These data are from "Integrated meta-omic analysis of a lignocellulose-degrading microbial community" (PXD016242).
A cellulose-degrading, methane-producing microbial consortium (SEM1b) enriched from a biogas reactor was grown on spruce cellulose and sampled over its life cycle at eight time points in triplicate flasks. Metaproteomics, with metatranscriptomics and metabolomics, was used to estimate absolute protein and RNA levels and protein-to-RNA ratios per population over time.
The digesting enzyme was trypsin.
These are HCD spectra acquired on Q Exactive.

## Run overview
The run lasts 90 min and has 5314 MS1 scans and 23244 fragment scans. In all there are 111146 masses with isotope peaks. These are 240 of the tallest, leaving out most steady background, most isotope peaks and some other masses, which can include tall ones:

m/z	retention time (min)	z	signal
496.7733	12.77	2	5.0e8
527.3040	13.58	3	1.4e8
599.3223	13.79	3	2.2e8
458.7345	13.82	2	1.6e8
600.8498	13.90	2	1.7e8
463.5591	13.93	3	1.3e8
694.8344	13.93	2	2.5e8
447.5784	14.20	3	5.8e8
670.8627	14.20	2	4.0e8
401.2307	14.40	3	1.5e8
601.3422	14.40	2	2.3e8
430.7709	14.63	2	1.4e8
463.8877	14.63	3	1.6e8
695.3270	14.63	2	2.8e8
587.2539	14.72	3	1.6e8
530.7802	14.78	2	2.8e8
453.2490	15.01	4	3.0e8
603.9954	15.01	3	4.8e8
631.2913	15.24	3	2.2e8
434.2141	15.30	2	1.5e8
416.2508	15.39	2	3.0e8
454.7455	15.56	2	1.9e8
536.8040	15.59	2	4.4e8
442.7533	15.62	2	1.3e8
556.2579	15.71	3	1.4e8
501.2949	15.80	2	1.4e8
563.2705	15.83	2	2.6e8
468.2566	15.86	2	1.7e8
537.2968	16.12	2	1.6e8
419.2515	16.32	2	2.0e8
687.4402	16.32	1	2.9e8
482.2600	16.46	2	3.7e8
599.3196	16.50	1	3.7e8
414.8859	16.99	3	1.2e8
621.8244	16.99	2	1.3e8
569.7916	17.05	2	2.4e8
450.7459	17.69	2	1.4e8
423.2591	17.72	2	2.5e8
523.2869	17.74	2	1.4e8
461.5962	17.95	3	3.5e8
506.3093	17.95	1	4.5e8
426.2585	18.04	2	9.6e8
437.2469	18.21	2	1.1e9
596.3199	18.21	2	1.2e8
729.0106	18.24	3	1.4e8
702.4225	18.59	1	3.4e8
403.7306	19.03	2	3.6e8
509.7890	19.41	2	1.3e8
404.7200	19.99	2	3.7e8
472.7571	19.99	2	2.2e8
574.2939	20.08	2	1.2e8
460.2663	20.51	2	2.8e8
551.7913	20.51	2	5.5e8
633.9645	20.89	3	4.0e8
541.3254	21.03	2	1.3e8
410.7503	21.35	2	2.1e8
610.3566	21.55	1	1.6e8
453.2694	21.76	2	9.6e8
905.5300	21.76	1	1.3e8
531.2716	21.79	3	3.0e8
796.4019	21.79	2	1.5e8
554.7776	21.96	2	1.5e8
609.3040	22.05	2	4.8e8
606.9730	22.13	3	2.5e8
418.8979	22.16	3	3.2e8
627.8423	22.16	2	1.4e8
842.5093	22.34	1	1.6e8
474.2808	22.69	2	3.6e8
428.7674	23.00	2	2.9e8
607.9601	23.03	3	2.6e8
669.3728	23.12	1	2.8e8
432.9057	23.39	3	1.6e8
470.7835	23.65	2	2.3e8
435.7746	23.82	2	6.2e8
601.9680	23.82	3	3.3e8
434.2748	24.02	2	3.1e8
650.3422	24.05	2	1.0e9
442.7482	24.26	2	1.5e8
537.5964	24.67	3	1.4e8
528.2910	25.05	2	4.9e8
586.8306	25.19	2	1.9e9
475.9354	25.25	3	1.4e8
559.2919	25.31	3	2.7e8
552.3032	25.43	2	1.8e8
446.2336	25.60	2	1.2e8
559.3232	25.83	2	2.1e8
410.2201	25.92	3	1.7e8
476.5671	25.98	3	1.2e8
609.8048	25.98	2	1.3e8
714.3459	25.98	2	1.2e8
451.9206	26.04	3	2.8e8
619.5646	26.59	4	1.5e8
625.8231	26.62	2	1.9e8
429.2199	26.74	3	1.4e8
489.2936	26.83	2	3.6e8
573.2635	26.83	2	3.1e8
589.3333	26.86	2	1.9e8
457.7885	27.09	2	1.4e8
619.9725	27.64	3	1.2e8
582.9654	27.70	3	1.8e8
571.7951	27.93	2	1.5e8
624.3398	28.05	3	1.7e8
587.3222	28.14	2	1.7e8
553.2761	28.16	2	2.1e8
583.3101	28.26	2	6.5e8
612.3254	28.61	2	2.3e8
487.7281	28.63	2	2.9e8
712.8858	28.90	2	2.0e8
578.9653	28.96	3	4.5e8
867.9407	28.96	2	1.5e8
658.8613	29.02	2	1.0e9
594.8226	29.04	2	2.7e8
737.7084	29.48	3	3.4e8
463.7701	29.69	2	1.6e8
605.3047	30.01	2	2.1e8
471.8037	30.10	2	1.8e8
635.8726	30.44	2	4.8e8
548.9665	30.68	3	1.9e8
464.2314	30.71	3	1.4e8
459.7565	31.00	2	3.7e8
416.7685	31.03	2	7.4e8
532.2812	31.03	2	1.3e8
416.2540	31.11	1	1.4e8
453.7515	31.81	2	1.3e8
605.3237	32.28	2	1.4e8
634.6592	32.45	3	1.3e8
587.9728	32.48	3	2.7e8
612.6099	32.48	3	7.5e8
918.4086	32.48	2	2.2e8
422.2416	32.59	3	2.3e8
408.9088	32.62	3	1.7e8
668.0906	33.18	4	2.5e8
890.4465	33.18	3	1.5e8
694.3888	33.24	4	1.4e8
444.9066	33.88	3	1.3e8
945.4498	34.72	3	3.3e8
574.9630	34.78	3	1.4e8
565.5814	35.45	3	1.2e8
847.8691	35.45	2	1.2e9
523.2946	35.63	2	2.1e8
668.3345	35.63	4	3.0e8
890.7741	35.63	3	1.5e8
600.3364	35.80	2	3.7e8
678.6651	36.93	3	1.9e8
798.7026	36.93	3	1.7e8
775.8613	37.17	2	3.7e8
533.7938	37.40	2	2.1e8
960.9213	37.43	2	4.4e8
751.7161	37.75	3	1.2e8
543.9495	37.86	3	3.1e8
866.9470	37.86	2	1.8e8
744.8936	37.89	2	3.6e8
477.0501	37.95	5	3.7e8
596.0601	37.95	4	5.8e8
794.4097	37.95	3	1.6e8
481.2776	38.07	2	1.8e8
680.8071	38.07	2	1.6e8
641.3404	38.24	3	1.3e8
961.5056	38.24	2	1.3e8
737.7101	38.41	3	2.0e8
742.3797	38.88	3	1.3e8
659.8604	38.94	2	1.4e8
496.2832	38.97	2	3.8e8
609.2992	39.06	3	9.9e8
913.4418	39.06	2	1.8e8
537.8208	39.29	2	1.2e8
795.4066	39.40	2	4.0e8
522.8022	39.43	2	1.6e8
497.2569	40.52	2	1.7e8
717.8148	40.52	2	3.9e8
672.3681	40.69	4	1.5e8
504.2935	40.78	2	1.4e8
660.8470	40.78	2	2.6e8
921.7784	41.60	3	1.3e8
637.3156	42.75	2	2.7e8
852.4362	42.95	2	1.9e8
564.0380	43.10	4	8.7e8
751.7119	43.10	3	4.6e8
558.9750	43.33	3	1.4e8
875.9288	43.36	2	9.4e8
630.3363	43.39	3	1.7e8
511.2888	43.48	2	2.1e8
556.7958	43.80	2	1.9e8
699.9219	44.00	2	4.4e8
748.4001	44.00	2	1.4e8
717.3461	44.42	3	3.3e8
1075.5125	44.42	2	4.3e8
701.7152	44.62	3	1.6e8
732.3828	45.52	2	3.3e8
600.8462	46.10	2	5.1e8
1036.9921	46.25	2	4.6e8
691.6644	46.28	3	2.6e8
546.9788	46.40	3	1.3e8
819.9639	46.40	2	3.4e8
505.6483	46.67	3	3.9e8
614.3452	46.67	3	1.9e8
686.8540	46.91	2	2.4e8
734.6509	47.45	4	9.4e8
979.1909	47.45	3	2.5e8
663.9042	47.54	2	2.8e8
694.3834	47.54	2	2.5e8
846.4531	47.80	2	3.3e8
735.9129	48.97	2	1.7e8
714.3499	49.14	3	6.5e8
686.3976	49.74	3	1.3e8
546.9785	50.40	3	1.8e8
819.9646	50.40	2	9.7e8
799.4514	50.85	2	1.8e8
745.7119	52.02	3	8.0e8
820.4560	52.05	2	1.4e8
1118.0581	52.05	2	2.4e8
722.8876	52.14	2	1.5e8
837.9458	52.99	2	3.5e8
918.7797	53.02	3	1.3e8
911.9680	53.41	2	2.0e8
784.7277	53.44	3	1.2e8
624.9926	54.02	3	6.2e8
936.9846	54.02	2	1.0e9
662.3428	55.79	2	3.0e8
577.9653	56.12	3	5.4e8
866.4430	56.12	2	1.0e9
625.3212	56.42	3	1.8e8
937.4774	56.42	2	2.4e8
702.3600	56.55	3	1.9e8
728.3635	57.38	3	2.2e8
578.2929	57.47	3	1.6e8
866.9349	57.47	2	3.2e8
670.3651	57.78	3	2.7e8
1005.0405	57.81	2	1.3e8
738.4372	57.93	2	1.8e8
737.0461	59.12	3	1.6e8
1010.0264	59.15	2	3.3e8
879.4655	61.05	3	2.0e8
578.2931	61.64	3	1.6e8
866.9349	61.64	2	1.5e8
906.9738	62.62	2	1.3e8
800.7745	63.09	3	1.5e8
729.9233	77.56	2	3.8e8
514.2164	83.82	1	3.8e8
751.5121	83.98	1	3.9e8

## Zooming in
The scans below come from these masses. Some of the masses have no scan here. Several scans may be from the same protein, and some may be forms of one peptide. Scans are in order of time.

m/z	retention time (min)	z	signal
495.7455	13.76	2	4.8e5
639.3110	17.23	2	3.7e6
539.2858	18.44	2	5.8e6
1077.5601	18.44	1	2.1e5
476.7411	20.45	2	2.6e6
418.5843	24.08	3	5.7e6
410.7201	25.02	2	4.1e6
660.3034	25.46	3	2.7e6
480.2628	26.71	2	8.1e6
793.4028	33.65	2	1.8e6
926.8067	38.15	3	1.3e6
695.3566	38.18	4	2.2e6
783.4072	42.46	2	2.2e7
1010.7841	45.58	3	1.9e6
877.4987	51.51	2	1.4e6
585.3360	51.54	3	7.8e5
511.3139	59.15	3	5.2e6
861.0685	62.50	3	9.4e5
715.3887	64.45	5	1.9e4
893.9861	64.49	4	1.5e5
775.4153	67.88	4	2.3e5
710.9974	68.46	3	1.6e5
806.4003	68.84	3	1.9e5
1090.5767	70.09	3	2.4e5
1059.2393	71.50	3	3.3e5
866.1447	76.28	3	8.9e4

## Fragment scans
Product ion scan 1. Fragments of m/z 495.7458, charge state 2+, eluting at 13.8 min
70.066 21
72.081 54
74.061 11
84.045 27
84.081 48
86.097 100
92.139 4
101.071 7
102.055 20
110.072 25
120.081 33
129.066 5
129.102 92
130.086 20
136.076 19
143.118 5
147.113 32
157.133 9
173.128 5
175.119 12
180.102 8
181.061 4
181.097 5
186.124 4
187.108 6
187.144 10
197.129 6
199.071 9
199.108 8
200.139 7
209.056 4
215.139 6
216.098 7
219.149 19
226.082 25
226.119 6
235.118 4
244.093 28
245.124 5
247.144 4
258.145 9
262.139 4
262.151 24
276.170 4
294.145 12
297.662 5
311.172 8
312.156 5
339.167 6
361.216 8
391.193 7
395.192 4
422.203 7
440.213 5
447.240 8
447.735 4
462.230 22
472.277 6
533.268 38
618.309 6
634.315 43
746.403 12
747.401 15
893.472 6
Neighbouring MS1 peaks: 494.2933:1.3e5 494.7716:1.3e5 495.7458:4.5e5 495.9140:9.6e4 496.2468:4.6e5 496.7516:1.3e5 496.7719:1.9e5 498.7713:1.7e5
Assignments: no assignments
Best match: unknown

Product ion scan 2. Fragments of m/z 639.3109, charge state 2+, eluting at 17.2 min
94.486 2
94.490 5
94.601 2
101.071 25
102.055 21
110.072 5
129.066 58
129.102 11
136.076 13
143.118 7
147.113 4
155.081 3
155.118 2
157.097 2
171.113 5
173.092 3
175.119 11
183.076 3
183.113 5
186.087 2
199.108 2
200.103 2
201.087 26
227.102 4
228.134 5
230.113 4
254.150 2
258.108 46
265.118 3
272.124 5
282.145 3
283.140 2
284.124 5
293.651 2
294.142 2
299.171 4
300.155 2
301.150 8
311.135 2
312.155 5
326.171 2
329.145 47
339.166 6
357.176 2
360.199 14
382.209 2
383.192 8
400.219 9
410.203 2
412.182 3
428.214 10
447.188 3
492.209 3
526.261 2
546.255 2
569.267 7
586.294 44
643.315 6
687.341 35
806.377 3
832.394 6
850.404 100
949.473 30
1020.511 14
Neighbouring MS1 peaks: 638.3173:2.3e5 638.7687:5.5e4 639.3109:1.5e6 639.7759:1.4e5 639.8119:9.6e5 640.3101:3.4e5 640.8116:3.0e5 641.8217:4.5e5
Assignments: imm Q at 101.071, imm E at 102.055, imm Y at 136.076, AV-CO internal at 143.118, AV internal at 171.113, y1 at 175.119, GQ internal at 186.087, TP internal at 199.108, PE internal at 227.102, a3 at 230.113, b3 at 258.108, YT internal at 265.118, PEG internal at 284.124, a4 at 301.150, b4-H2O at 311.135, b4 at 329.145, ADAV internal at 357.176, y3 at 360.199, a5 at 400.219, b5-H2O at 410.203, PEGQ internal at 412.182, b5 at 428.214, y5-NH3 at 569.267, y5 at 586.294, y6 at 687.341, y7-H2O at 832.394, y7 at 850.404, y8 at 949.473, y9 at 1020.511
Best match: AADAVYTPEGQR
Est. probability: 0.75
Alternative assignments: none in contention

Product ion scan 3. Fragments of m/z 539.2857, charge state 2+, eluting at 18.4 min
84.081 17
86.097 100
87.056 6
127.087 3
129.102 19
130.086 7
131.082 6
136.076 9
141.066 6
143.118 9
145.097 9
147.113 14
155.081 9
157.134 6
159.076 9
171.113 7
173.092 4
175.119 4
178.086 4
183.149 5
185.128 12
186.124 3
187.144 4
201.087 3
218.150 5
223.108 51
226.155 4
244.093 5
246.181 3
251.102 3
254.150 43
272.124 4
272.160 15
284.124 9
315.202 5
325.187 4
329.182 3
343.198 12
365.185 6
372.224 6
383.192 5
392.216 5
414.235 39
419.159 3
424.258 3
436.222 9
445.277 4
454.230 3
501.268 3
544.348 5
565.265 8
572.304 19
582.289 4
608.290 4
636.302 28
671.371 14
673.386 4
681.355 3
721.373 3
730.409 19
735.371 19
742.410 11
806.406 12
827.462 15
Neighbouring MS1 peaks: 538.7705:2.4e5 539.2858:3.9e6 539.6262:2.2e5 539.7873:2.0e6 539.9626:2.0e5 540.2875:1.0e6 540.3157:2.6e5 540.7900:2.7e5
Assignments: imm K-NH3 at 84.081, y1-H2O at 129.102, y1-NH3 at 130.086, imm Y at 136.076, y1 at 147.113, a2 at 223.108, y2 at 246.181, b2 at 251.102, PGE internal at 284.124, PGEV internal at 383.192, y8²⁺ at 414.235, y4 at 445.277, PGEVA internal at 454.230, y5 at 544.348, PGEVAQ internal at 582.289, y6 at 673.386, y7 at 730.409, y8 at 827.462
Best match: SYPGEVAQVK
Est. probability: 0.98
Alternative assignments: none in contention
From: Acetyl-CoA decarbonylase/synthase complex subunit delta (cdhD, O27747, Methanothermobacter thermautotrophicus)

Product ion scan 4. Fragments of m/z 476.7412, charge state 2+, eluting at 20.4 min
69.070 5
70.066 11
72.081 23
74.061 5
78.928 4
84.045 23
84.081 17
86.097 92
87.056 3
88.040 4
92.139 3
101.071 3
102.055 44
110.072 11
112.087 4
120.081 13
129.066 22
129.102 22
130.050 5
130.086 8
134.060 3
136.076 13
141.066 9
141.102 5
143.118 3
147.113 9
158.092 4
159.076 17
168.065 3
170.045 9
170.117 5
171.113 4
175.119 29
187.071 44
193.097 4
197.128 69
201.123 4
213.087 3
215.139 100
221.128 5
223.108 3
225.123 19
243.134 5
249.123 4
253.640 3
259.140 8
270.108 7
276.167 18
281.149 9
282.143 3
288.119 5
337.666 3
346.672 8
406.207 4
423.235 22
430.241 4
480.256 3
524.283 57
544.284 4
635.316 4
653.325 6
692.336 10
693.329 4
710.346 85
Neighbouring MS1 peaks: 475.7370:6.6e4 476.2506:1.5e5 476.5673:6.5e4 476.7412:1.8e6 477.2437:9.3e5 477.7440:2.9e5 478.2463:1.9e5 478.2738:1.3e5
Assignments: imm T at 74.061, imm E-H2O at 84.045, imm L/I at 86.097, a1 at 102.055, imm R-NH3 at 112.087, imm F at 120.081, IG-CO internal at 143.118, y1-NH3 at 158.092, GE-CO internal at 159.076, IG internal at 171.113, y1 at 175.119, GE internal at 187.071, a2 at 215.139, TF-CO internal at 221.128, b2-H2O at 225.123, b2 at 243.134, TF internal at 249.123, y4-H2O²⁺ at 253.640, y2-NH3 at 259.140, GET-H2O internal at 270.108, y2 at 276.167, b3-H2O at 282.143, GET internal at 288.119, y6-H2O²⁺ at 346.672, y3-NH3 at 406.207, y3 at 423.235, y4 at 524.283, y5-H2O at 635.316, y5 at 653.325, y6-H2O at 692.336, y6 at 710.346
Best match: EIGETFTR
Est. probability: 0.99
Alternative assignments: none in contention
From: Acetyl-CoA decarbonylase/synthase complex subunit delta (cdhD, O27747, Methanothermobacter thermautotrophicus)

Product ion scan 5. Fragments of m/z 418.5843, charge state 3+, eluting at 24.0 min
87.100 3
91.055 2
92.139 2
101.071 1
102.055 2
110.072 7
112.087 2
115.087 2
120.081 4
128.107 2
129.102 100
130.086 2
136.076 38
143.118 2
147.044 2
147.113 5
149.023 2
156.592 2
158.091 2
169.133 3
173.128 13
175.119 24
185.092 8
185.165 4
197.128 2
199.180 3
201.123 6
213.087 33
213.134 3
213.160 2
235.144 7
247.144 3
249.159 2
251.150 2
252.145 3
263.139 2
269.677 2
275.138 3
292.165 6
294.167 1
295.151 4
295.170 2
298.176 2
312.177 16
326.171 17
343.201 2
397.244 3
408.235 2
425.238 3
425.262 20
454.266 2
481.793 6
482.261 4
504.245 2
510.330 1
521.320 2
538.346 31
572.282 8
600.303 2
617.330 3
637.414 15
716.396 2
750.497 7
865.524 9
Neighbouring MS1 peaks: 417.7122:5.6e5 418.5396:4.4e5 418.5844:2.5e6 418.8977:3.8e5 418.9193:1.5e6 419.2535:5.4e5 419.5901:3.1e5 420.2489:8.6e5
Assignments: imm H at 110.072, imm R-NH3 at 112.087, imm Y at 136.076, y2²⁺ at 156.592, y1-NH3 at 158.091, y1 at 175.119, PD-CO internal at 185.092, IV-CO internal at 185.165, PD internal at 213.087, y3²⁺ at 213.134, IV internal at 213.160, LH internal at 251.150, y4²⁺ at 269.677, b2-NH3 at 275.138, b2 at 292.165, y2-H2O at 294.167, y2-NH3 at 295.151, y2 at 312.177, PDI internal at 326.171, y3-NH3 at 408.235, PDIV internal at 425.238, y3 at 425.262, KPDI internal at 454.266, y8²⁺ at 481.793, b4 at 504.245, y4-NH3 at 521.320, y4 at 538.346, b5-NH3 at 600.303, b5 at 617.330, y5 at 637.414, b6 at 716.396, y6 at 750.497, y7 at 865.524
Best match: YKPDIVLLHR
Est. probability: 0.98
Alternative assignments: none in contention
From: Bifunctional enzyme Fae/Hps (fae-hps, O27518, Methanothermobacter thermautotrophicus)

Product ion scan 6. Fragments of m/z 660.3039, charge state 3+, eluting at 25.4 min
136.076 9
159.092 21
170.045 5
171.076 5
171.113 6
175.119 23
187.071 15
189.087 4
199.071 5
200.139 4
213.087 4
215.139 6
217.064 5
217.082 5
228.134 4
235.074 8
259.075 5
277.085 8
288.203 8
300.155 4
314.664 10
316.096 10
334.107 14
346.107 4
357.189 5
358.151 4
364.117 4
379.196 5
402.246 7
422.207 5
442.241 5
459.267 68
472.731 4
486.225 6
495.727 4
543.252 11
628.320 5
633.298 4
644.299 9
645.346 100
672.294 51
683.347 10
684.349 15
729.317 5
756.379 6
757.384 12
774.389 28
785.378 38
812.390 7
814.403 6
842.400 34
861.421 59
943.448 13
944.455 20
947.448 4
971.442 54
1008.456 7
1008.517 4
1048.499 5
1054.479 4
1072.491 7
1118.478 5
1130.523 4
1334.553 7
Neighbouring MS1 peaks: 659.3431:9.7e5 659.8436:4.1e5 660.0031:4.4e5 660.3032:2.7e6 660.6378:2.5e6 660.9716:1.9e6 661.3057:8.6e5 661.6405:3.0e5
Assignments: imm W at 159.092, LG internal at 171.113, y1 at 175.119, GE internal at 187.071, SE-CO internal at 189.087, SE-H2O internal at 199.071, NI-CO internal at 200.139, M(ox)S-H2O internal at 217.064, SE internal at 217.082, NI internal at 228.134, M(ox)S internal at 235.074, EM(ox)-H2O internal at 259.075, EM(ox) internal at 277.085, y2 at 288.203, ELG internal at 300.155, y5-NH3²⁺ at 314.664, GEM(ox)-H2O internal at 316.096, GEM(ox) internal at 334.107, EM(ox)S-H2O internal at 346.107, b3 at 357.189, WGN internal at 358.151, EM(ox)S internal at 364.117, y3 at 402.246, y7-H2O²⁺ at 422.207, y4-NH3 at 442.241, y4 at 459.267, b9²⁺ at 486.225, y8-H2O²⁺ at 495.727, b5 at 543.252, y5-NH3 at 628.320, a6 at 644.299, y5 at 645.346, b6 at 672.294, y6-H2O at 756.379, a7 at 757.384, y6 at 774.389, b7 at 785.378, a8 at 814.403, b8 at 842.400, y7 at 861.421, a9 at 943.448, y8-CH4SO at 944.455, b9 at 971.442, y8 at 1008.456, b10-CH4SO at 1054.479, b10 at 1118.478, y10-CH4SO at 1130.523, b12 at 1334.553
Best match: AERGEELGEM(ox)SEWGNIR
Est. probability: 0.50
Alternative assignments: AERGEEIGEM(ox)SEWGNIR (0.50)
From: Bifunctional enzyme Fae/Hps (fae-hps, O27518, Methanothermobacter thermautotrophicus)

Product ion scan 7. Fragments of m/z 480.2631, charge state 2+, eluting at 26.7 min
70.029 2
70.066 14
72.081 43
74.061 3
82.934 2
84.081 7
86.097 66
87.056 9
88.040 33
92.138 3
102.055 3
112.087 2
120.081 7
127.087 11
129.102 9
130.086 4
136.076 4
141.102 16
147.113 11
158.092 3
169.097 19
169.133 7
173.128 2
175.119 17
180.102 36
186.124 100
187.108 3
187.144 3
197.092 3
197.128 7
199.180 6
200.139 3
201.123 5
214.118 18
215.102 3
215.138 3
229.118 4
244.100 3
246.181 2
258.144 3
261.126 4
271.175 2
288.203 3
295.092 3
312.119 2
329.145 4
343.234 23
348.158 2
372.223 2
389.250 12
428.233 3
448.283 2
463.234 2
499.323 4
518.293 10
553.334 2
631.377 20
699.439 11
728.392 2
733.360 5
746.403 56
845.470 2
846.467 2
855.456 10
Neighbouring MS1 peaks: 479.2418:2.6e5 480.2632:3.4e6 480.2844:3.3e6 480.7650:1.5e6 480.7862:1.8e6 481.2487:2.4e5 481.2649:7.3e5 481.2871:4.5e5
Assignments: imm V at 72.081, imm T at 74.061, imm L/I at 86.097, a1 at 87.056, imm D at 88.040, imm E at 102.055, imm R-NH3 at 112.087, y1-NH3 at 158.092, y1 at 175.119, a2 at 186.124, VD-CO internal at 187.108, TL-CO internal at 187.144, b2-NH3 at 197.092, TL-H2O internal at 197.128, DL-CO internal at 201.123, b2 at 214.118, VD internal at 215.102, TL internal at 215.138, DL internal at 229.118, y2-NH3 at 271.175, y2 at 288.203, b3-NH3 at 312.119, b3 at 329.145, y3-NH3 at 372.223, y3 at 389.250, y4 at 518.293, y5 at 631.377, y6-H2O at 728.392, y6 at 746.403, y7 at 845.470, y7 13C at 846.467
Best match: NVDLETLR
Est. probability: 0.99
Alternative assignments: none in contention
From: Bifunctional enzyme Fae/Hps (fae-hps, O27518, Methanothermobacter thermautotrophicus)
Further peaks fit a co-eluting peptide: LM(ox)SLGVPVK, charge 2, m/z 480.29; its peaks: y1 at 147.113, y2 at 246.181, b2 at 261.126, y3 at 343.234, b3 at 348.158, y5 at 499.323, y7 at 699.439

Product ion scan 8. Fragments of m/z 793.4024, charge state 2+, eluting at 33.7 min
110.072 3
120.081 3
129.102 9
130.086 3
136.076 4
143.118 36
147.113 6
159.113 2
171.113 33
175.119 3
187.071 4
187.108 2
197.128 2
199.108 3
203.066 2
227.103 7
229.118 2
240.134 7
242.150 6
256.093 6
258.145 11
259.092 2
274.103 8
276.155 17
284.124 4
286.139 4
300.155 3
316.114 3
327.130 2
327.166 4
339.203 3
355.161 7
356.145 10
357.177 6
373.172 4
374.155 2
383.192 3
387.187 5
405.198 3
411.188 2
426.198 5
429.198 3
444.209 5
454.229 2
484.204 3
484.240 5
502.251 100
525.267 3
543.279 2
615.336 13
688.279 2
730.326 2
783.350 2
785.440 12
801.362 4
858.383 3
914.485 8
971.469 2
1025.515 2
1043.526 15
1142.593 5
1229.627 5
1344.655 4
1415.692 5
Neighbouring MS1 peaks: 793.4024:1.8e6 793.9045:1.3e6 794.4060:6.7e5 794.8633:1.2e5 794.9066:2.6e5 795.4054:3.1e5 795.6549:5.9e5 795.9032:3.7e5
Assignments: y1-H2O at 129.102, y1-NH3 at 130.086, a2 at 143.118, y1 at 147.113, SV-CO internal at 159.113, b2 at 171.113, AD internal at 187.071, SV internal at 187.108, PE-CO internal at 199.108, DS internal at 203.066, PE internal at 227.103, VE internal at 229.118, b3 at 242.150, ADS-H2O internal at 256.093, y2-H2O at 258.145, EE internal at 259.092, ADS internal at 274.103, y2 at 276.155, VAD internal at 286.139, EGI internal at 300.155, EEG internal at 316.114, PEE internal at 356.145, b4 at 357.177, VADS internal at 373.172, y3-H2O at 387.187, y3 at 405.198, b5-H2O at 426.198, EEGI internal at 429.198, b5 at 444.209, y4-H2O at 484.240, y4 at 502.251, b6-H2O at 525.267, b6 at 543.279, y5 at 615.336, b8-H2O at 783.350, y7 at 785.440, b8 at 801.362, b9 at 858.383, y8 at 914.485, b10 at 971.469, y9-H2O at 1025.515, y9 at 1043.526, y10 at 1142.593, y11 at 1229.627, y12 at 1344.655, y13 at 1415.692
Best match: AVADSVEEGIIPEEK
Est. probability: 0.99
Alternative assignments: none in contention
From: Bifunctional enzyme Fae/Hps (fae-hps, O27518, Methanothermobacter thermautotrophicus)

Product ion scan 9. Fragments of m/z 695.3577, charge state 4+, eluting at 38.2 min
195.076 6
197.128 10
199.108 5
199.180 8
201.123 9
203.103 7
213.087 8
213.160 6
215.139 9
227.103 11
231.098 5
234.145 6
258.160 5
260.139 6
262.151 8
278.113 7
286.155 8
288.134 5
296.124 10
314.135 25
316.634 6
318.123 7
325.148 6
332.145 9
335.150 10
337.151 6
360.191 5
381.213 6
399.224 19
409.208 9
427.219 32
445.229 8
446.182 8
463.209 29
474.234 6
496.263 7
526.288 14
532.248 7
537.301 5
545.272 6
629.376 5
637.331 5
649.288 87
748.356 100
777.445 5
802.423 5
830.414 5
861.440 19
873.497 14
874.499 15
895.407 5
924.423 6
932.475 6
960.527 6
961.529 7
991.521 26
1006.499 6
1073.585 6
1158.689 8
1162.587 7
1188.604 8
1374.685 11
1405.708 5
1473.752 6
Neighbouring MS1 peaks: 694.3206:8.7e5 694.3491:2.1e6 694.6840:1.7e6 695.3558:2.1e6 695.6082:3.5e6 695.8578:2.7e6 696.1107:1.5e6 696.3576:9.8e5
Assignments: TV internal at 201.123, a2 at 203.103, b2-H2O at 213.087, IV internal at 213.160, b2 at 231.098, VW-CO internal at 258.160, YN internal at 278.113, VW internal at 286.155, b3-H2O at 314.135, y4-NH3²⁺ at 316.634, y2-NH3 at 318.123, y4²⁺ at 325.148, b3 at 332.145, y2 at 335.150, y3-NH3 at 446.182, y3 at 463.209, y4 at 649.288, y5 at 748.356, y6 at 861.440, y7 at 932.475
Best match: ETTVVWDKNTGKPIYNAIVWQC(cam)R
Est. probability: 0.90
Alternative assignments: none in contention
From: Glycerol kinase (glpK, A0A1H3BC00, Tepidimicrobium xylanilyticum)

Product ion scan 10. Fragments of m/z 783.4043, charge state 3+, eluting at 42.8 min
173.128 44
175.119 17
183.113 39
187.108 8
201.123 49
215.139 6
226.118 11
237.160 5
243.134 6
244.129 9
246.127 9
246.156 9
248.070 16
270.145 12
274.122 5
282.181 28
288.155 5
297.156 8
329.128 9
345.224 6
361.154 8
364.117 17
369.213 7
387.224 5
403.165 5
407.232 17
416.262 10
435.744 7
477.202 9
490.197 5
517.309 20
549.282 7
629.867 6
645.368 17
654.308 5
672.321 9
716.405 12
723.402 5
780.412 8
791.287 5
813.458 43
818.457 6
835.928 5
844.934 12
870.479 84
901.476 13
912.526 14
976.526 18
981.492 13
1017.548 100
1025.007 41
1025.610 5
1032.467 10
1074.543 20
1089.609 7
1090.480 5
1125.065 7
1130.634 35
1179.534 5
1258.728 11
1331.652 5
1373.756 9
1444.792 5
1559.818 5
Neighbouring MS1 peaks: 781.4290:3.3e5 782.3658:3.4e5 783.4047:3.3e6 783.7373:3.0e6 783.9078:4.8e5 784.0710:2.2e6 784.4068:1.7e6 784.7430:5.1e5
Assignments: a2 at 173.128, y1 at 175.119, b2-H2O at 183.113, VS internal at 187.108, b2 at 201.123, LE-CO internal at 215.139, GPA internal at 226.118, LE internal at 243.134, C(cam)L-CO internal at 246.127, y2 at 246.156, SC(cam) internal at 248.070, TVS-H2O internal at 270.145, C(cam)L internal at 274.122, b3-H2O at 282.181, TVS internal at 288.155, PAQ internal at 297.156, y3 at 345.224, SC(cam)L internal at 361.154, b4-H2O at 369.213, b4 at 387.224, C(cam)LE internal at 403.165, y8²⁺ at 407.232, y4 at 416.262, y9²⁺ at 435.744, SC(cam)LE internal at 490.197, y5 at 517.309, y12²⁺ at 629.867, y6 at 645.368, y7 at 716.405, y15²⁺ at 780.412, y8 at 813.458, y16-H2O²⁺ at 835.928, y16²⁺ at 844.934, y9 at 870.479, y17²⁺ at 901.476, y18²⁺ at 981.492, y10 at 1017.548, y19²⁺ at 1025.007, y20²⁺ at 1074.543, b10 at 1090.480, y21²⁺ at 1125.065, y12 at 1258.728, b12 at 1331.652, y13 at 1373.756, y14 at 1444.792, y15 at 1559.818
Best match: VTVSC(cam)LEDADK(me)VFGPAQTAVAR
Est. probability: 0.55
Alternative assignments: none in contention
From: Bifunctional enzyme Fae/Hps (fae-hps, O27518, Methanothermobacter thermautotrophicus), if the peptide is right

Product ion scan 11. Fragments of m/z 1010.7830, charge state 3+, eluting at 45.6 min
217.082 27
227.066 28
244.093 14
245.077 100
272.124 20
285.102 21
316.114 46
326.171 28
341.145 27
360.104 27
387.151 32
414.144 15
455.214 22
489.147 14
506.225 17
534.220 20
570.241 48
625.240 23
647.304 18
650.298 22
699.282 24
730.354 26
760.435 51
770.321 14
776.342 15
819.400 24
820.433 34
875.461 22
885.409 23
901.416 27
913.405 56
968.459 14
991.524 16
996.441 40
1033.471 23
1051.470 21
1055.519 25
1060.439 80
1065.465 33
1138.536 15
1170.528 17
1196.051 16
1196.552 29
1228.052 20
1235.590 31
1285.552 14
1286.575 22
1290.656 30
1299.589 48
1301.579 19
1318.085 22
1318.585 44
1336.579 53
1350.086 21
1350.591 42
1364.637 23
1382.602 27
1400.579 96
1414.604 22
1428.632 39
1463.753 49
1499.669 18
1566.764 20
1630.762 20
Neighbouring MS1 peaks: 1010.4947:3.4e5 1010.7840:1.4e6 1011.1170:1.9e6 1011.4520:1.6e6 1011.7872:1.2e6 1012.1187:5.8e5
Assignments: b3 at 272.124, AED internal at 316.114, PLD internal at 326.171, PQD internal at 341.145, DED internal at 360.104, b4 at 387.151, EHM(ox) internal at 414.144, PLDE internal at 455.214, DEDE internal at 489.147, a5 at 506.225, b5 at 534.220, b10-H2O²⁺ at 570.241, b6 at 647.304, PLDEDE internal at 699.282, PDTM(ox)RL internal at 730.354, b7 at 776.342, a8 at 885.409, y8 at 901.416, b8 at 913.405, b9-CH4SO at 996.441, b9 at 1060.439, b18²⁺ at 1065.465, b20²⁺ at 1170.528, b21²⁺ at 1228.052, b11 at 1285.552, b12-CH4SO at 1336.579, b23²⁺ at 1350.086, b23²⁺ 13C at 1350.591, b12 at 1400.579, b24²⁺ at 1414.604, y14-CH4SO at 1566.764, y14 at 1630.762
Best match: AAEDFLEHM(ox)PQDPDTM(ox)RLPLDEDEAI
Est. probability: 0.99
Alternative assignments: none in contention
From: Bifunctional enzyme Fae/Hps (fae-hps, O27518, Methanothermobacter thermautotrophicus)

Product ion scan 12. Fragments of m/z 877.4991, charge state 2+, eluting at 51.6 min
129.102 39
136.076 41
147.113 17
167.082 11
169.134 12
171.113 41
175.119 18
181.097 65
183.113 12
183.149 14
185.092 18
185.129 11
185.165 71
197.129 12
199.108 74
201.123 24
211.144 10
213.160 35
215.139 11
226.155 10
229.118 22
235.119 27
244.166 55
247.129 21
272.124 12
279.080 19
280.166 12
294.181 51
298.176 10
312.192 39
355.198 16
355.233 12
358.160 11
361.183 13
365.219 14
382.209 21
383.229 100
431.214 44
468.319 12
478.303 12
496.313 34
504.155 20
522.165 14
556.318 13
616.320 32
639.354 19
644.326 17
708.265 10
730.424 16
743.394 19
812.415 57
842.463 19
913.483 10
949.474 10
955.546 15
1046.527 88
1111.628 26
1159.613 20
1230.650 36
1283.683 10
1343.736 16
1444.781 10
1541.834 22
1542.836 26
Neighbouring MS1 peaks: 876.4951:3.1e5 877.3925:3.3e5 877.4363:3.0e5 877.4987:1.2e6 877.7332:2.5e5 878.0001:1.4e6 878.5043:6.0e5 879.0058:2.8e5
Assignments: a2 at 185.165, b2 at 213.160, y2-H2O at 229.118, y2 at 247.129, VPT-H2O internal at 280.166, PTI-H2O internal at 294.181, VPT internal at 298.176, PTI internal at 312.192, PLGN internal at 382.209, PTIA internal at 383.229, y4 at 431.214, PTIAI internal at 496.313, PHPLGN internal at 616.320, y8 at 812.415, y9 at 949.474, y10 at 1046.527, y11 at 1159.613, y12 at 1230.650, y13 at 1343.736, y14 at 1444.781, y15 at 1541.834, y15 13C at 1542.836
Best match: IVPTIAIPHPLGNPSLD
Est. probability: 0.99
Alternative assignments: none in contention
From: Selenoprotein B, glycine/betaine/sarcosine/D-proline reductase family (SAMN05660923_01938, A0A1H2ZZK4, Tepidimicrobium xylanilyticum)

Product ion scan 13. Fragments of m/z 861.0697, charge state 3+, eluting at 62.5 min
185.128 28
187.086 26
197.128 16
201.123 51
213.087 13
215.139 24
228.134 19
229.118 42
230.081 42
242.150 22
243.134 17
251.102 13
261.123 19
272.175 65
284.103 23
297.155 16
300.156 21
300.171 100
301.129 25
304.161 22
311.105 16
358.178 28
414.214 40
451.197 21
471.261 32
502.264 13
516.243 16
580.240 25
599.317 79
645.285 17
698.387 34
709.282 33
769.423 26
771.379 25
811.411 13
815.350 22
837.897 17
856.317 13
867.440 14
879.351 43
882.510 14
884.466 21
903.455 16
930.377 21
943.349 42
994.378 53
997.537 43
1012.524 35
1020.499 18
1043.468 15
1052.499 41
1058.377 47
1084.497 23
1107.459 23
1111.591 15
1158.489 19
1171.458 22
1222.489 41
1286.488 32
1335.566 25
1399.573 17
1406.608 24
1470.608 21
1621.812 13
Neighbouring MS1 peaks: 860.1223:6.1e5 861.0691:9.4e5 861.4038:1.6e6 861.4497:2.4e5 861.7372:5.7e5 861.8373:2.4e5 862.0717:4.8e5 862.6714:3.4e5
Assignments: a2 at 272.175, ALD internal at 300.156, b2 at 300.171, y2 at 304.161, PPY internal at 358.178, b3 at 414.214, y3 at 451.197, PPYL internal at 471.261, PYLQ internal at 502.264, y4-CH4SO at 516.243, y4 at 580.240, PPYLQ internal at 599.317, y5-CH4SO at 645.285, PPYLQV internal at 698.387, y5 at 709.282, b6 at 771.379, y6 at 856.317, b7-NH3 at 867.440, y7-CH4SO at 879.351, b7 at 884.466, y7 at 943.349, y8-CH4SO at 994.378, b8 at 1012.524, y18-CH4SO²⁺ at 1052.499, y8 at 1058.377, y18²⁺ at 1084.497, y9-CH4SO at 1107.459, b9 at 1111.591, y9 at 1171.458, y10-CH4SO at 1222.489, y10 at 1286.488, y11-CH4SO at 1335.566, y11 at 1399.573, y12-CH4SO at 1406.608, y12 at 1470.608, b14-NH3 at 1621.812
Best match: LWNPPYLQVALDLDSM(ox)EEM(ox)ER
Est. probability: 0.99
Alternative assignments: none in contention
From: Bifunctional enzyme Fae/Hps (fae-hps, O27518, Methanothermobacter thermautotrophicus)

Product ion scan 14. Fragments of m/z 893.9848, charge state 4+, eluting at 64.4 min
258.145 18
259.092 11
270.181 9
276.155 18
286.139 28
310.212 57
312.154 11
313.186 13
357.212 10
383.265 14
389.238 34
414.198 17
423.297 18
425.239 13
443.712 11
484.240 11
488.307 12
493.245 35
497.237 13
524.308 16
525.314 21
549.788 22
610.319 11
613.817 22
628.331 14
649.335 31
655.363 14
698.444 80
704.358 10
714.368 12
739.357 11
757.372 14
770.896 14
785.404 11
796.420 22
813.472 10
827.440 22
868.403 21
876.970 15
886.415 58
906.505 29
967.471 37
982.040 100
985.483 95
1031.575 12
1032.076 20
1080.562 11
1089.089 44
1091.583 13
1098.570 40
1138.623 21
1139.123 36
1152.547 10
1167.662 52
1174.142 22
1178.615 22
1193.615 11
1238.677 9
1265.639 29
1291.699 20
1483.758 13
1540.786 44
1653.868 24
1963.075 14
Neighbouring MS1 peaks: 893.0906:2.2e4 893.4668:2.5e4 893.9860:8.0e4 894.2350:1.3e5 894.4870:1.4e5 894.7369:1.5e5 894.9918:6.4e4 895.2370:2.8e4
Assignments: y2-H2O at 258.145, EE internal at 259.092, VIG internal at 270.181, y2 at 276.155, AVD internal at 286.139, VPL internal at 310.212, DVP internal at 312.154, LQA internal at 313.186, KDI internal at 357.212, LVIG internal at 383.265, y3 at 389.238, QAVD internal at 414.198, PLVI internal at 423.297, DVPL internal at 425.239, b8²⁺ at 443.712, b9-H2O²⁺ at 484.240, y4 at 488.307, b9²⁺ at 493.245, b5-H2O at 497.237, b10²⁺ at 549.788, b6-H2O at 610.319, b11²⁺ at 613.817, b6 at 628.331, b12²⁺ at 649.335, y6 at 698.444, b7-H2O at 739.357, b7 at 757.372, y15²⁺ at 770.896, y7 at 813.472, y16²⁺ at 827.440, b8-H2O at 868.403, y17²⁺ at 876.970, b8 at 886.415, b9-H2O at 967.471, y19²⁺ at 982.040, b9 at 985.483, y20²⁺ at 1031.575, y20²⁺ 13C at 1032.076, b10-H2O at 1080.562, y21²⁺ at 1089.089, b10 at 1098.570, y22²⁺ at 1138.623, y22²⁺ 13C at 1139.123, y10 at 1167.662, y23²⁺ at 1174.142, y14 at 1483.758, y15 at 1540.786, y16 at 1653.868, y19 at 1963.075
Best match: EAAKDIEEVLQAVDVPLVIGGSGDPEKDPLVLEK
Est. probability: 0.99
Alternative assignments: none in contention
From: Acetyl-CoA decarbonylase/synthase complex subunit delta (cdhD, O27747, Methanothermobacter thermautotrophicus)

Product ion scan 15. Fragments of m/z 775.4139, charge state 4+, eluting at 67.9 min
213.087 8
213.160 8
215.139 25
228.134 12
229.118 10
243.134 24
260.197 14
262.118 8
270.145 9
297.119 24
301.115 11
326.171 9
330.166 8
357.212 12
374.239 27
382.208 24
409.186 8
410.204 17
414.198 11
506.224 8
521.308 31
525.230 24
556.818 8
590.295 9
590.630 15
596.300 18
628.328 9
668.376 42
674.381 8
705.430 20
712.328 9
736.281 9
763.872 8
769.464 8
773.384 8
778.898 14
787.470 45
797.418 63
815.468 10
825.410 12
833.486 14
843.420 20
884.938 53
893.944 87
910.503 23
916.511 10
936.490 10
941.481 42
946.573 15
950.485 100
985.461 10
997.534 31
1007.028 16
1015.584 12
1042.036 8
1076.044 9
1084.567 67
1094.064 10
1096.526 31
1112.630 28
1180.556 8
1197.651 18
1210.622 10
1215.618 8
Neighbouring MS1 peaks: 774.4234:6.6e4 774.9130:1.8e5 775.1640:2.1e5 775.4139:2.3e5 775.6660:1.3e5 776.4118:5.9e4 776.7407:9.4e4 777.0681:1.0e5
Assignments: no assignments
Best match: no confident match

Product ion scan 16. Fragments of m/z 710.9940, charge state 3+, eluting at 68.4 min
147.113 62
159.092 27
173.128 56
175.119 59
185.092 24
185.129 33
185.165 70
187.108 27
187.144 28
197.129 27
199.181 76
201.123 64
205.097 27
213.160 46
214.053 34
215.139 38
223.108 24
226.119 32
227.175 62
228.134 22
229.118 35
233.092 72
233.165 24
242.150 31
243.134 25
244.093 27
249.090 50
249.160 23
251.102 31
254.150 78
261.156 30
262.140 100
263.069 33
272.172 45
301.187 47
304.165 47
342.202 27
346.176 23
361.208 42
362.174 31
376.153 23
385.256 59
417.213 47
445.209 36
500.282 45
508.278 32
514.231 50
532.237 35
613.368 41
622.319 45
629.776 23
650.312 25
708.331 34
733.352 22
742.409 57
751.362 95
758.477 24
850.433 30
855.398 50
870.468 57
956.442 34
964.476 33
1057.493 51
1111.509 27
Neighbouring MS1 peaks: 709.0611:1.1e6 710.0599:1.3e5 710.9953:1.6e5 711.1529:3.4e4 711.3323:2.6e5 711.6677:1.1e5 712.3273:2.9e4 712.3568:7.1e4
Assignments: y1 at 147.113, a3 at 254.150, y2 at 262.140, ILD internal at 342.202, y3 at 361.208, LDM(ox) internal at 376.153, a4 at 417.213, b4 at 445.209, y4 at 508.278, b5-H2O at 514.231, b5 at 532.237, y5 at 622.319, y10²⁺ at 629.776, y6-H2O at 733.352, y6 at 751.362, y7 at 850.433, y8 at 964.476, y9 at 1111.509
Best match: (pyro)-QGIYSILDM(ox)M(ox)NVENFVDK
Est. probability: 0.99
Alternative assignments: none in contention
From: Bifunctional enzyme Fae/Hps (fae-hps, O27518, Methanothermobacter thermautotrophicus)

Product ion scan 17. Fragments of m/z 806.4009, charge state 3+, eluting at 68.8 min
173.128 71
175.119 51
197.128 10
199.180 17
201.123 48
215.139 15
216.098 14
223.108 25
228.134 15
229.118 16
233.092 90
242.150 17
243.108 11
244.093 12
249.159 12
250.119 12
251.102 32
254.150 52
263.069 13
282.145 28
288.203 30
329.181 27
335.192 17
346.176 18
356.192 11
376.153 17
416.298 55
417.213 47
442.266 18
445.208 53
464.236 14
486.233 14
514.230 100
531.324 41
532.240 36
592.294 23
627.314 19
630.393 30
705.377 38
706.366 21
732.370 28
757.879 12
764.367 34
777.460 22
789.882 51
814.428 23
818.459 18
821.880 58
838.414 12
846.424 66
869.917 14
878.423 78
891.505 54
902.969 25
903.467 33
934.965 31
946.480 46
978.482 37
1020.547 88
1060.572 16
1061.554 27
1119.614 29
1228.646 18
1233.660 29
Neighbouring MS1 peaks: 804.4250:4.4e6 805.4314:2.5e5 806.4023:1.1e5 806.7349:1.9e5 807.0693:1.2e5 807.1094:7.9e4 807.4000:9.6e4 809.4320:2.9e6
Assignments: y1 at 175.119, b3-NH3 at 282.145, y2 at 288.203, LDM(ox) internal at 376.153, y3 at 416.298, b4-NH3 at 445.208, y4 at 531.324, b5-NH3 at 532.240, y5 at 630.393, y12-CH4SO²⁺ at 732.370, y12²⁺ at 764.367, y6 at 777.460, y13-CH4SO²⁺ at 789.882, y13²⁺ at 821.880, y14-CH4SO²⁺ at 846.424, y14-NH3²⁺ at 869.917, y14²⁺ at 878.423, y7 at 891.505, y15-CH4SO²⁺ at 902.969, y15-CH4SO²⁺ 13C at 903.467, y15²⁺ at 934.965, y16-CH4SO²⁺ at 946.480, y16²⁺ at 978.482, y8 at 1020.547, y9 at 1119.614, y10 at 1233.660
Best match: QGIYSILDM(ox)M(ox)NVENFVDKLR
Est. probability: 0.99
Alternative assignments: none in contention
From: Bifunctional enzyme Fae/Hps (fae-hps, O27518, Methanothermobacter thermautotrophicus)

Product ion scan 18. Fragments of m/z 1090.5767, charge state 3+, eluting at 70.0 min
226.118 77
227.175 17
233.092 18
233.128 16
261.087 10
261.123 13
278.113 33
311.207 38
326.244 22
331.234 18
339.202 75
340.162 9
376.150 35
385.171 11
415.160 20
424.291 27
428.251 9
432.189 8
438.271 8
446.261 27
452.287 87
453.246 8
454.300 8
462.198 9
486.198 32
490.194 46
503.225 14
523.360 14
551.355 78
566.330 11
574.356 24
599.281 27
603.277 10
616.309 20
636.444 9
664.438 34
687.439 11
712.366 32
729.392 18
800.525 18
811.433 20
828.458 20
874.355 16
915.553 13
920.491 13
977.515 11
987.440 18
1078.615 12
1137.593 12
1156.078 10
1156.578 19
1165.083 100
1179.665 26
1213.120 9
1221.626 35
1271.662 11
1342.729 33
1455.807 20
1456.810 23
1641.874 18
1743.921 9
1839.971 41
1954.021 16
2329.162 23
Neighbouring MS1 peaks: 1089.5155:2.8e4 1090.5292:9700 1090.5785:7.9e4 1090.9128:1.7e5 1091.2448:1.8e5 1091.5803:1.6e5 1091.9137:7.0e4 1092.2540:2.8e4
Assignments: no assignments
Best match: unassigned

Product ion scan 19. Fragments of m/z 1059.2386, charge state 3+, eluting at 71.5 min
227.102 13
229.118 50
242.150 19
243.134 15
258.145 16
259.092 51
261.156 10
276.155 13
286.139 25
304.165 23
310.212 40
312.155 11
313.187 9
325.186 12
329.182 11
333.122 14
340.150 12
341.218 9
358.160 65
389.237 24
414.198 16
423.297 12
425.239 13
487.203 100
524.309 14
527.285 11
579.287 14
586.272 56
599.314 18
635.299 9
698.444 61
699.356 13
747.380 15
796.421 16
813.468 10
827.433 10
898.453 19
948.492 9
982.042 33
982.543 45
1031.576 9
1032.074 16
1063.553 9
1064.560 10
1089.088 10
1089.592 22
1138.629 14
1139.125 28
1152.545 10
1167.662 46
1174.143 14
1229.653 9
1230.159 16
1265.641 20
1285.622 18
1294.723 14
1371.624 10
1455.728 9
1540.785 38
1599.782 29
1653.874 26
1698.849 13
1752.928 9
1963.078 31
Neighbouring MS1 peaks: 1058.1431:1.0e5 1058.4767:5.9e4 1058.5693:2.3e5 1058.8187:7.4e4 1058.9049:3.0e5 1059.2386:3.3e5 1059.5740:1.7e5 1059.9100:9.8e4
Assignments: PE internal at 227.102, b2 at 229.118, LQ internal at 242.150, IE internal at 243.134, y2-H2O at 258.145, EE internal at 259.092, y2 at 276.155, AVD internal at 286.139, VPL internal at 310.212, DVP internal at 312.155, LQA internal at 313.187, b3-H2O at 340.150, VLQ internal at 341.218, b3 at 358.160, y3 at 389.237, QAVD internal at 414.198, PLVI internal at 423.297, DVPL internal at 425.239, b4 at 487.203, b5 at 586.272, y6 at 698.444, b6 at 699.356, y7 at 813.468, y16²⁺ at 827.433, b8 at 898.453, y19²⁺ at 982.042, y19²⁺ 13C at 982.543, y20²⁺ at 1031.576, y20²⁺ 13C at 1032.074, y21²⁺ at 1089.088, y21²⁺ 13C at 1089.592, y22²⁺ at 1138.629, y22²⁺ 13C at 1139.125, y10 at 1167.662, y23²⁺ at 1174.143, y24-NH3²⁺ at 1229.653, y24-NH3²⁺ 13C at 1230.159, y25²⁺ at 1294.723, y15 at 1540.785, y16 at 1653.874, y17 at 1752.928, y19 at 1963.078
Best match: DIEEVLQAVDVPLVIGGSGDPEKDPLVLEK with an M+2 precursor
Est. probability: 0.99
Alternative assignments: none in contention
From: Acetyl-CoA decarbonylase/synthase complex subunit delta (cdhD, O27747, Methanothermobacter thermautotrophicus)

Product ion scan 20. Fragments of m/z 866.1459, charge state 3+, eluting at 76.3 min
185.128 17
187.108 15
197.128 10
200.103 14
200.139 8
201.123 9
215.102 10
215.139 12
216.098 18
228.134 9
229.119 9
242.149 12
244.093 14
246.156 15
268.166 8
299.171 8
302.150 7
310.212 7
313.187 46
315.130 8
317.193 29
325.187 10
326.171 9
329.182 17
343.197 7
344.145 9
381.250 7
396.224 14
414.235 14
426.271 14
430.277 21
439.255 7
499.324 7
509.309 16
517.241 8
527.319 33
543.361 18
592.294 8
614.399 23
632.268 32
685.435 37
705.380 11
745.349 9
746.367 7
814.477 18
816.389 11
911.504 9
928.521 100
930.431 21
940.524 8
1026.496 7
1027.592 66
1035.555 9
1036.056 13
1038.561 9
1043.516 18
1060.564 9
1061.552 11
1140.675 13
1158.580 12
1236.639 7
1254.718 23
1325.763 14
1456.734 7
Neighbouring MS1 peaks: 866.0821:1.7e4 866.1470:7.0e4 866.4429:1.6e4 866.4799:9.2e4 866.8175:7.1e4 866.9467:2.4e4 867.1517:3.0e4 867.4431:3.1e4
Assignments: b2 at 185.128, LT-H2O internal at 197.128, AQ internal at 200.103, NL-CO internal at 200.139, DL-CO internal at 201.123, LT internal at 215.139, SGA internal at 216.098, NL internal at 228.134, DL internal at 229.119, QL internal at 242.149, NE internal at 244.093, y2 at 246.156, LAN internal at 299.171, PGF internal at 302.150, b3 at 313.187, NEA internal at 315.130, y3 at 317.193, QLT-H2O internal at 325.187, QLT internal at 343.197, AQLT internal at 414.235, b4 at 426.271, y4 at 430.277, a5 at 499.324, b5-H2O at 509.309, PGFSGA internal at 517.241, b5 at 527.319, y5 at 543.361, y6 at 614.399, y7 at 685.435, y8 at 814.477, y9 at 928.521, y10 at 1027.592, y21²⁺ at 1035.555, y21²⁺ 13C at 1036.056, y11 at 1140.675, b12 at 1158.580, y12 at 1254.718, y13 at 1325.763, b15 at 1456.734
Best match: LAQLTPGFSGADLANLVNEAALLAAR
Est. probability: 0.99
Alternative assignments: none in contention
From: ATP-dependent zinc metalloprotease FtsH (ftsH, B5Y8Z9, Coprothermobacter proteolyticus)

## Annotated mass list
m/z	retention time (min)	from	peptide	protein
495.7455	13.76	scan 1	unknown	-
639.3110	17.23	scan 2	AADAVYTPEGQR (uncertain)	-
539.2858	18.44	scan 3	SYPGEVAQVK	cdhD
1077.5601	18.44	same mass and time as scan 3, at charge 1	SYPGEVAQVK	cdhD
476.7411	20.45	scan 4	EIGETFTR	cdhD
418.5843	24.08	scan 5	YKPDIVLLHR	fae-hps
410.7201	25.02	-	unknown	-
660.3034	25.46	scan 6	AERGEELGEM(ox)SEWGNIR (I or L uncertain)	fae-hps
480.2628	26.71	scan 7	NVDLETLR	fae-hps
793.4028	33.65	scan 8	AVADSVEEGIIPEEK	fae-hps
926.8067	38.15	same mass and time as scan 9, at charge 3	ETTVVWDKNTGKPIYNAIVWQC(cam)R	glpK
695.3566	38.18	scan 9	ETTVVWDKNTGKPIYNAIVWQC(cam)R	glpK
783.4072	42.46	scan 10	VTVSC(cam)LEDADK(me)VFGPAQTAVAR (uncertain)	fae-hps, if the peptide is right
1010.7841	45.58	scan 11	AAEDFLEHM(ox)PQDPDTM(ox)RLPLDEDEAI	fae-hps
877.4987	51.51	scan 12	IVPTIAIPHPLGNPSLD	Selenoprotein B, glycine/betaine/sarcosine/D-proline reductase family (A0A1H2ZZK4)
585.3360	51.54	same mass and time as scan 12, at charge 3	IVPTIAIPHPLGNPSLD	Selenoprotein B, glycine/betaine/sarcosine/D-proline reductase family (A0A1H2ZZK4)
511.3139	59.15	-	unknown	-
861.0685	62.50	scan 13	LWNPPYLQVALDLDSM(ox)EEM(ox)ER	fae-hps
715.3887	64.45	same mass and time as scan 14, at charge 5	EAAKDIEEVLQAVDVPLVIGGSGDPEKDPLVLEK	cdhD
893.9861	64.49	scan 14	EAAKDIEEVLQAVDVPLVIGGSGDPEKDPLVLEK	cdhD
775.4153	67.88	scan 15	unknown	-
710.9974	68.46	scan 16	(pyro)-QGIYSILDM(ox)M(ox)NVENFVDK	fae-hps
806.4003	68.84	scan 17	QGIYSILDM(ox)M(ox)NVENFVDKLR	fae-hps
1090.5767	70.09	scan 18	unknown	-
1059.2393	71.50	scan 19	DIEEVLQAVDVPLVIGGSGDPEKDPLVLEK with an M+2 precursor	cdhD
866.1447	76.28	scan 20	LAQLTPGFSGADLANLVNEAALLAAR	ftsH

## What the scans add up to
- Scans 3, 4, 14 and 19: 4 peptides of Acetyl-CoA decarbonylase/synthase complex subunit delta (cdhD, O27747, Methanothermobacter thermautotrophicus). These scans cover residues 67-76, 167-200 and 360-367 of its 389 residues.
- Scans 5, 6, 7, 8, 11, 13, 16 and 17: 8 peptides of Bifunctional enzyme Fae/Hps (fae-hps, O27518, Methanothermobacter thermautotrophicus). These scans cover residues 89-103, 169-189, 275-294, 298-332 and 381-406 of its 406 residues. Scan 10 may belong here too.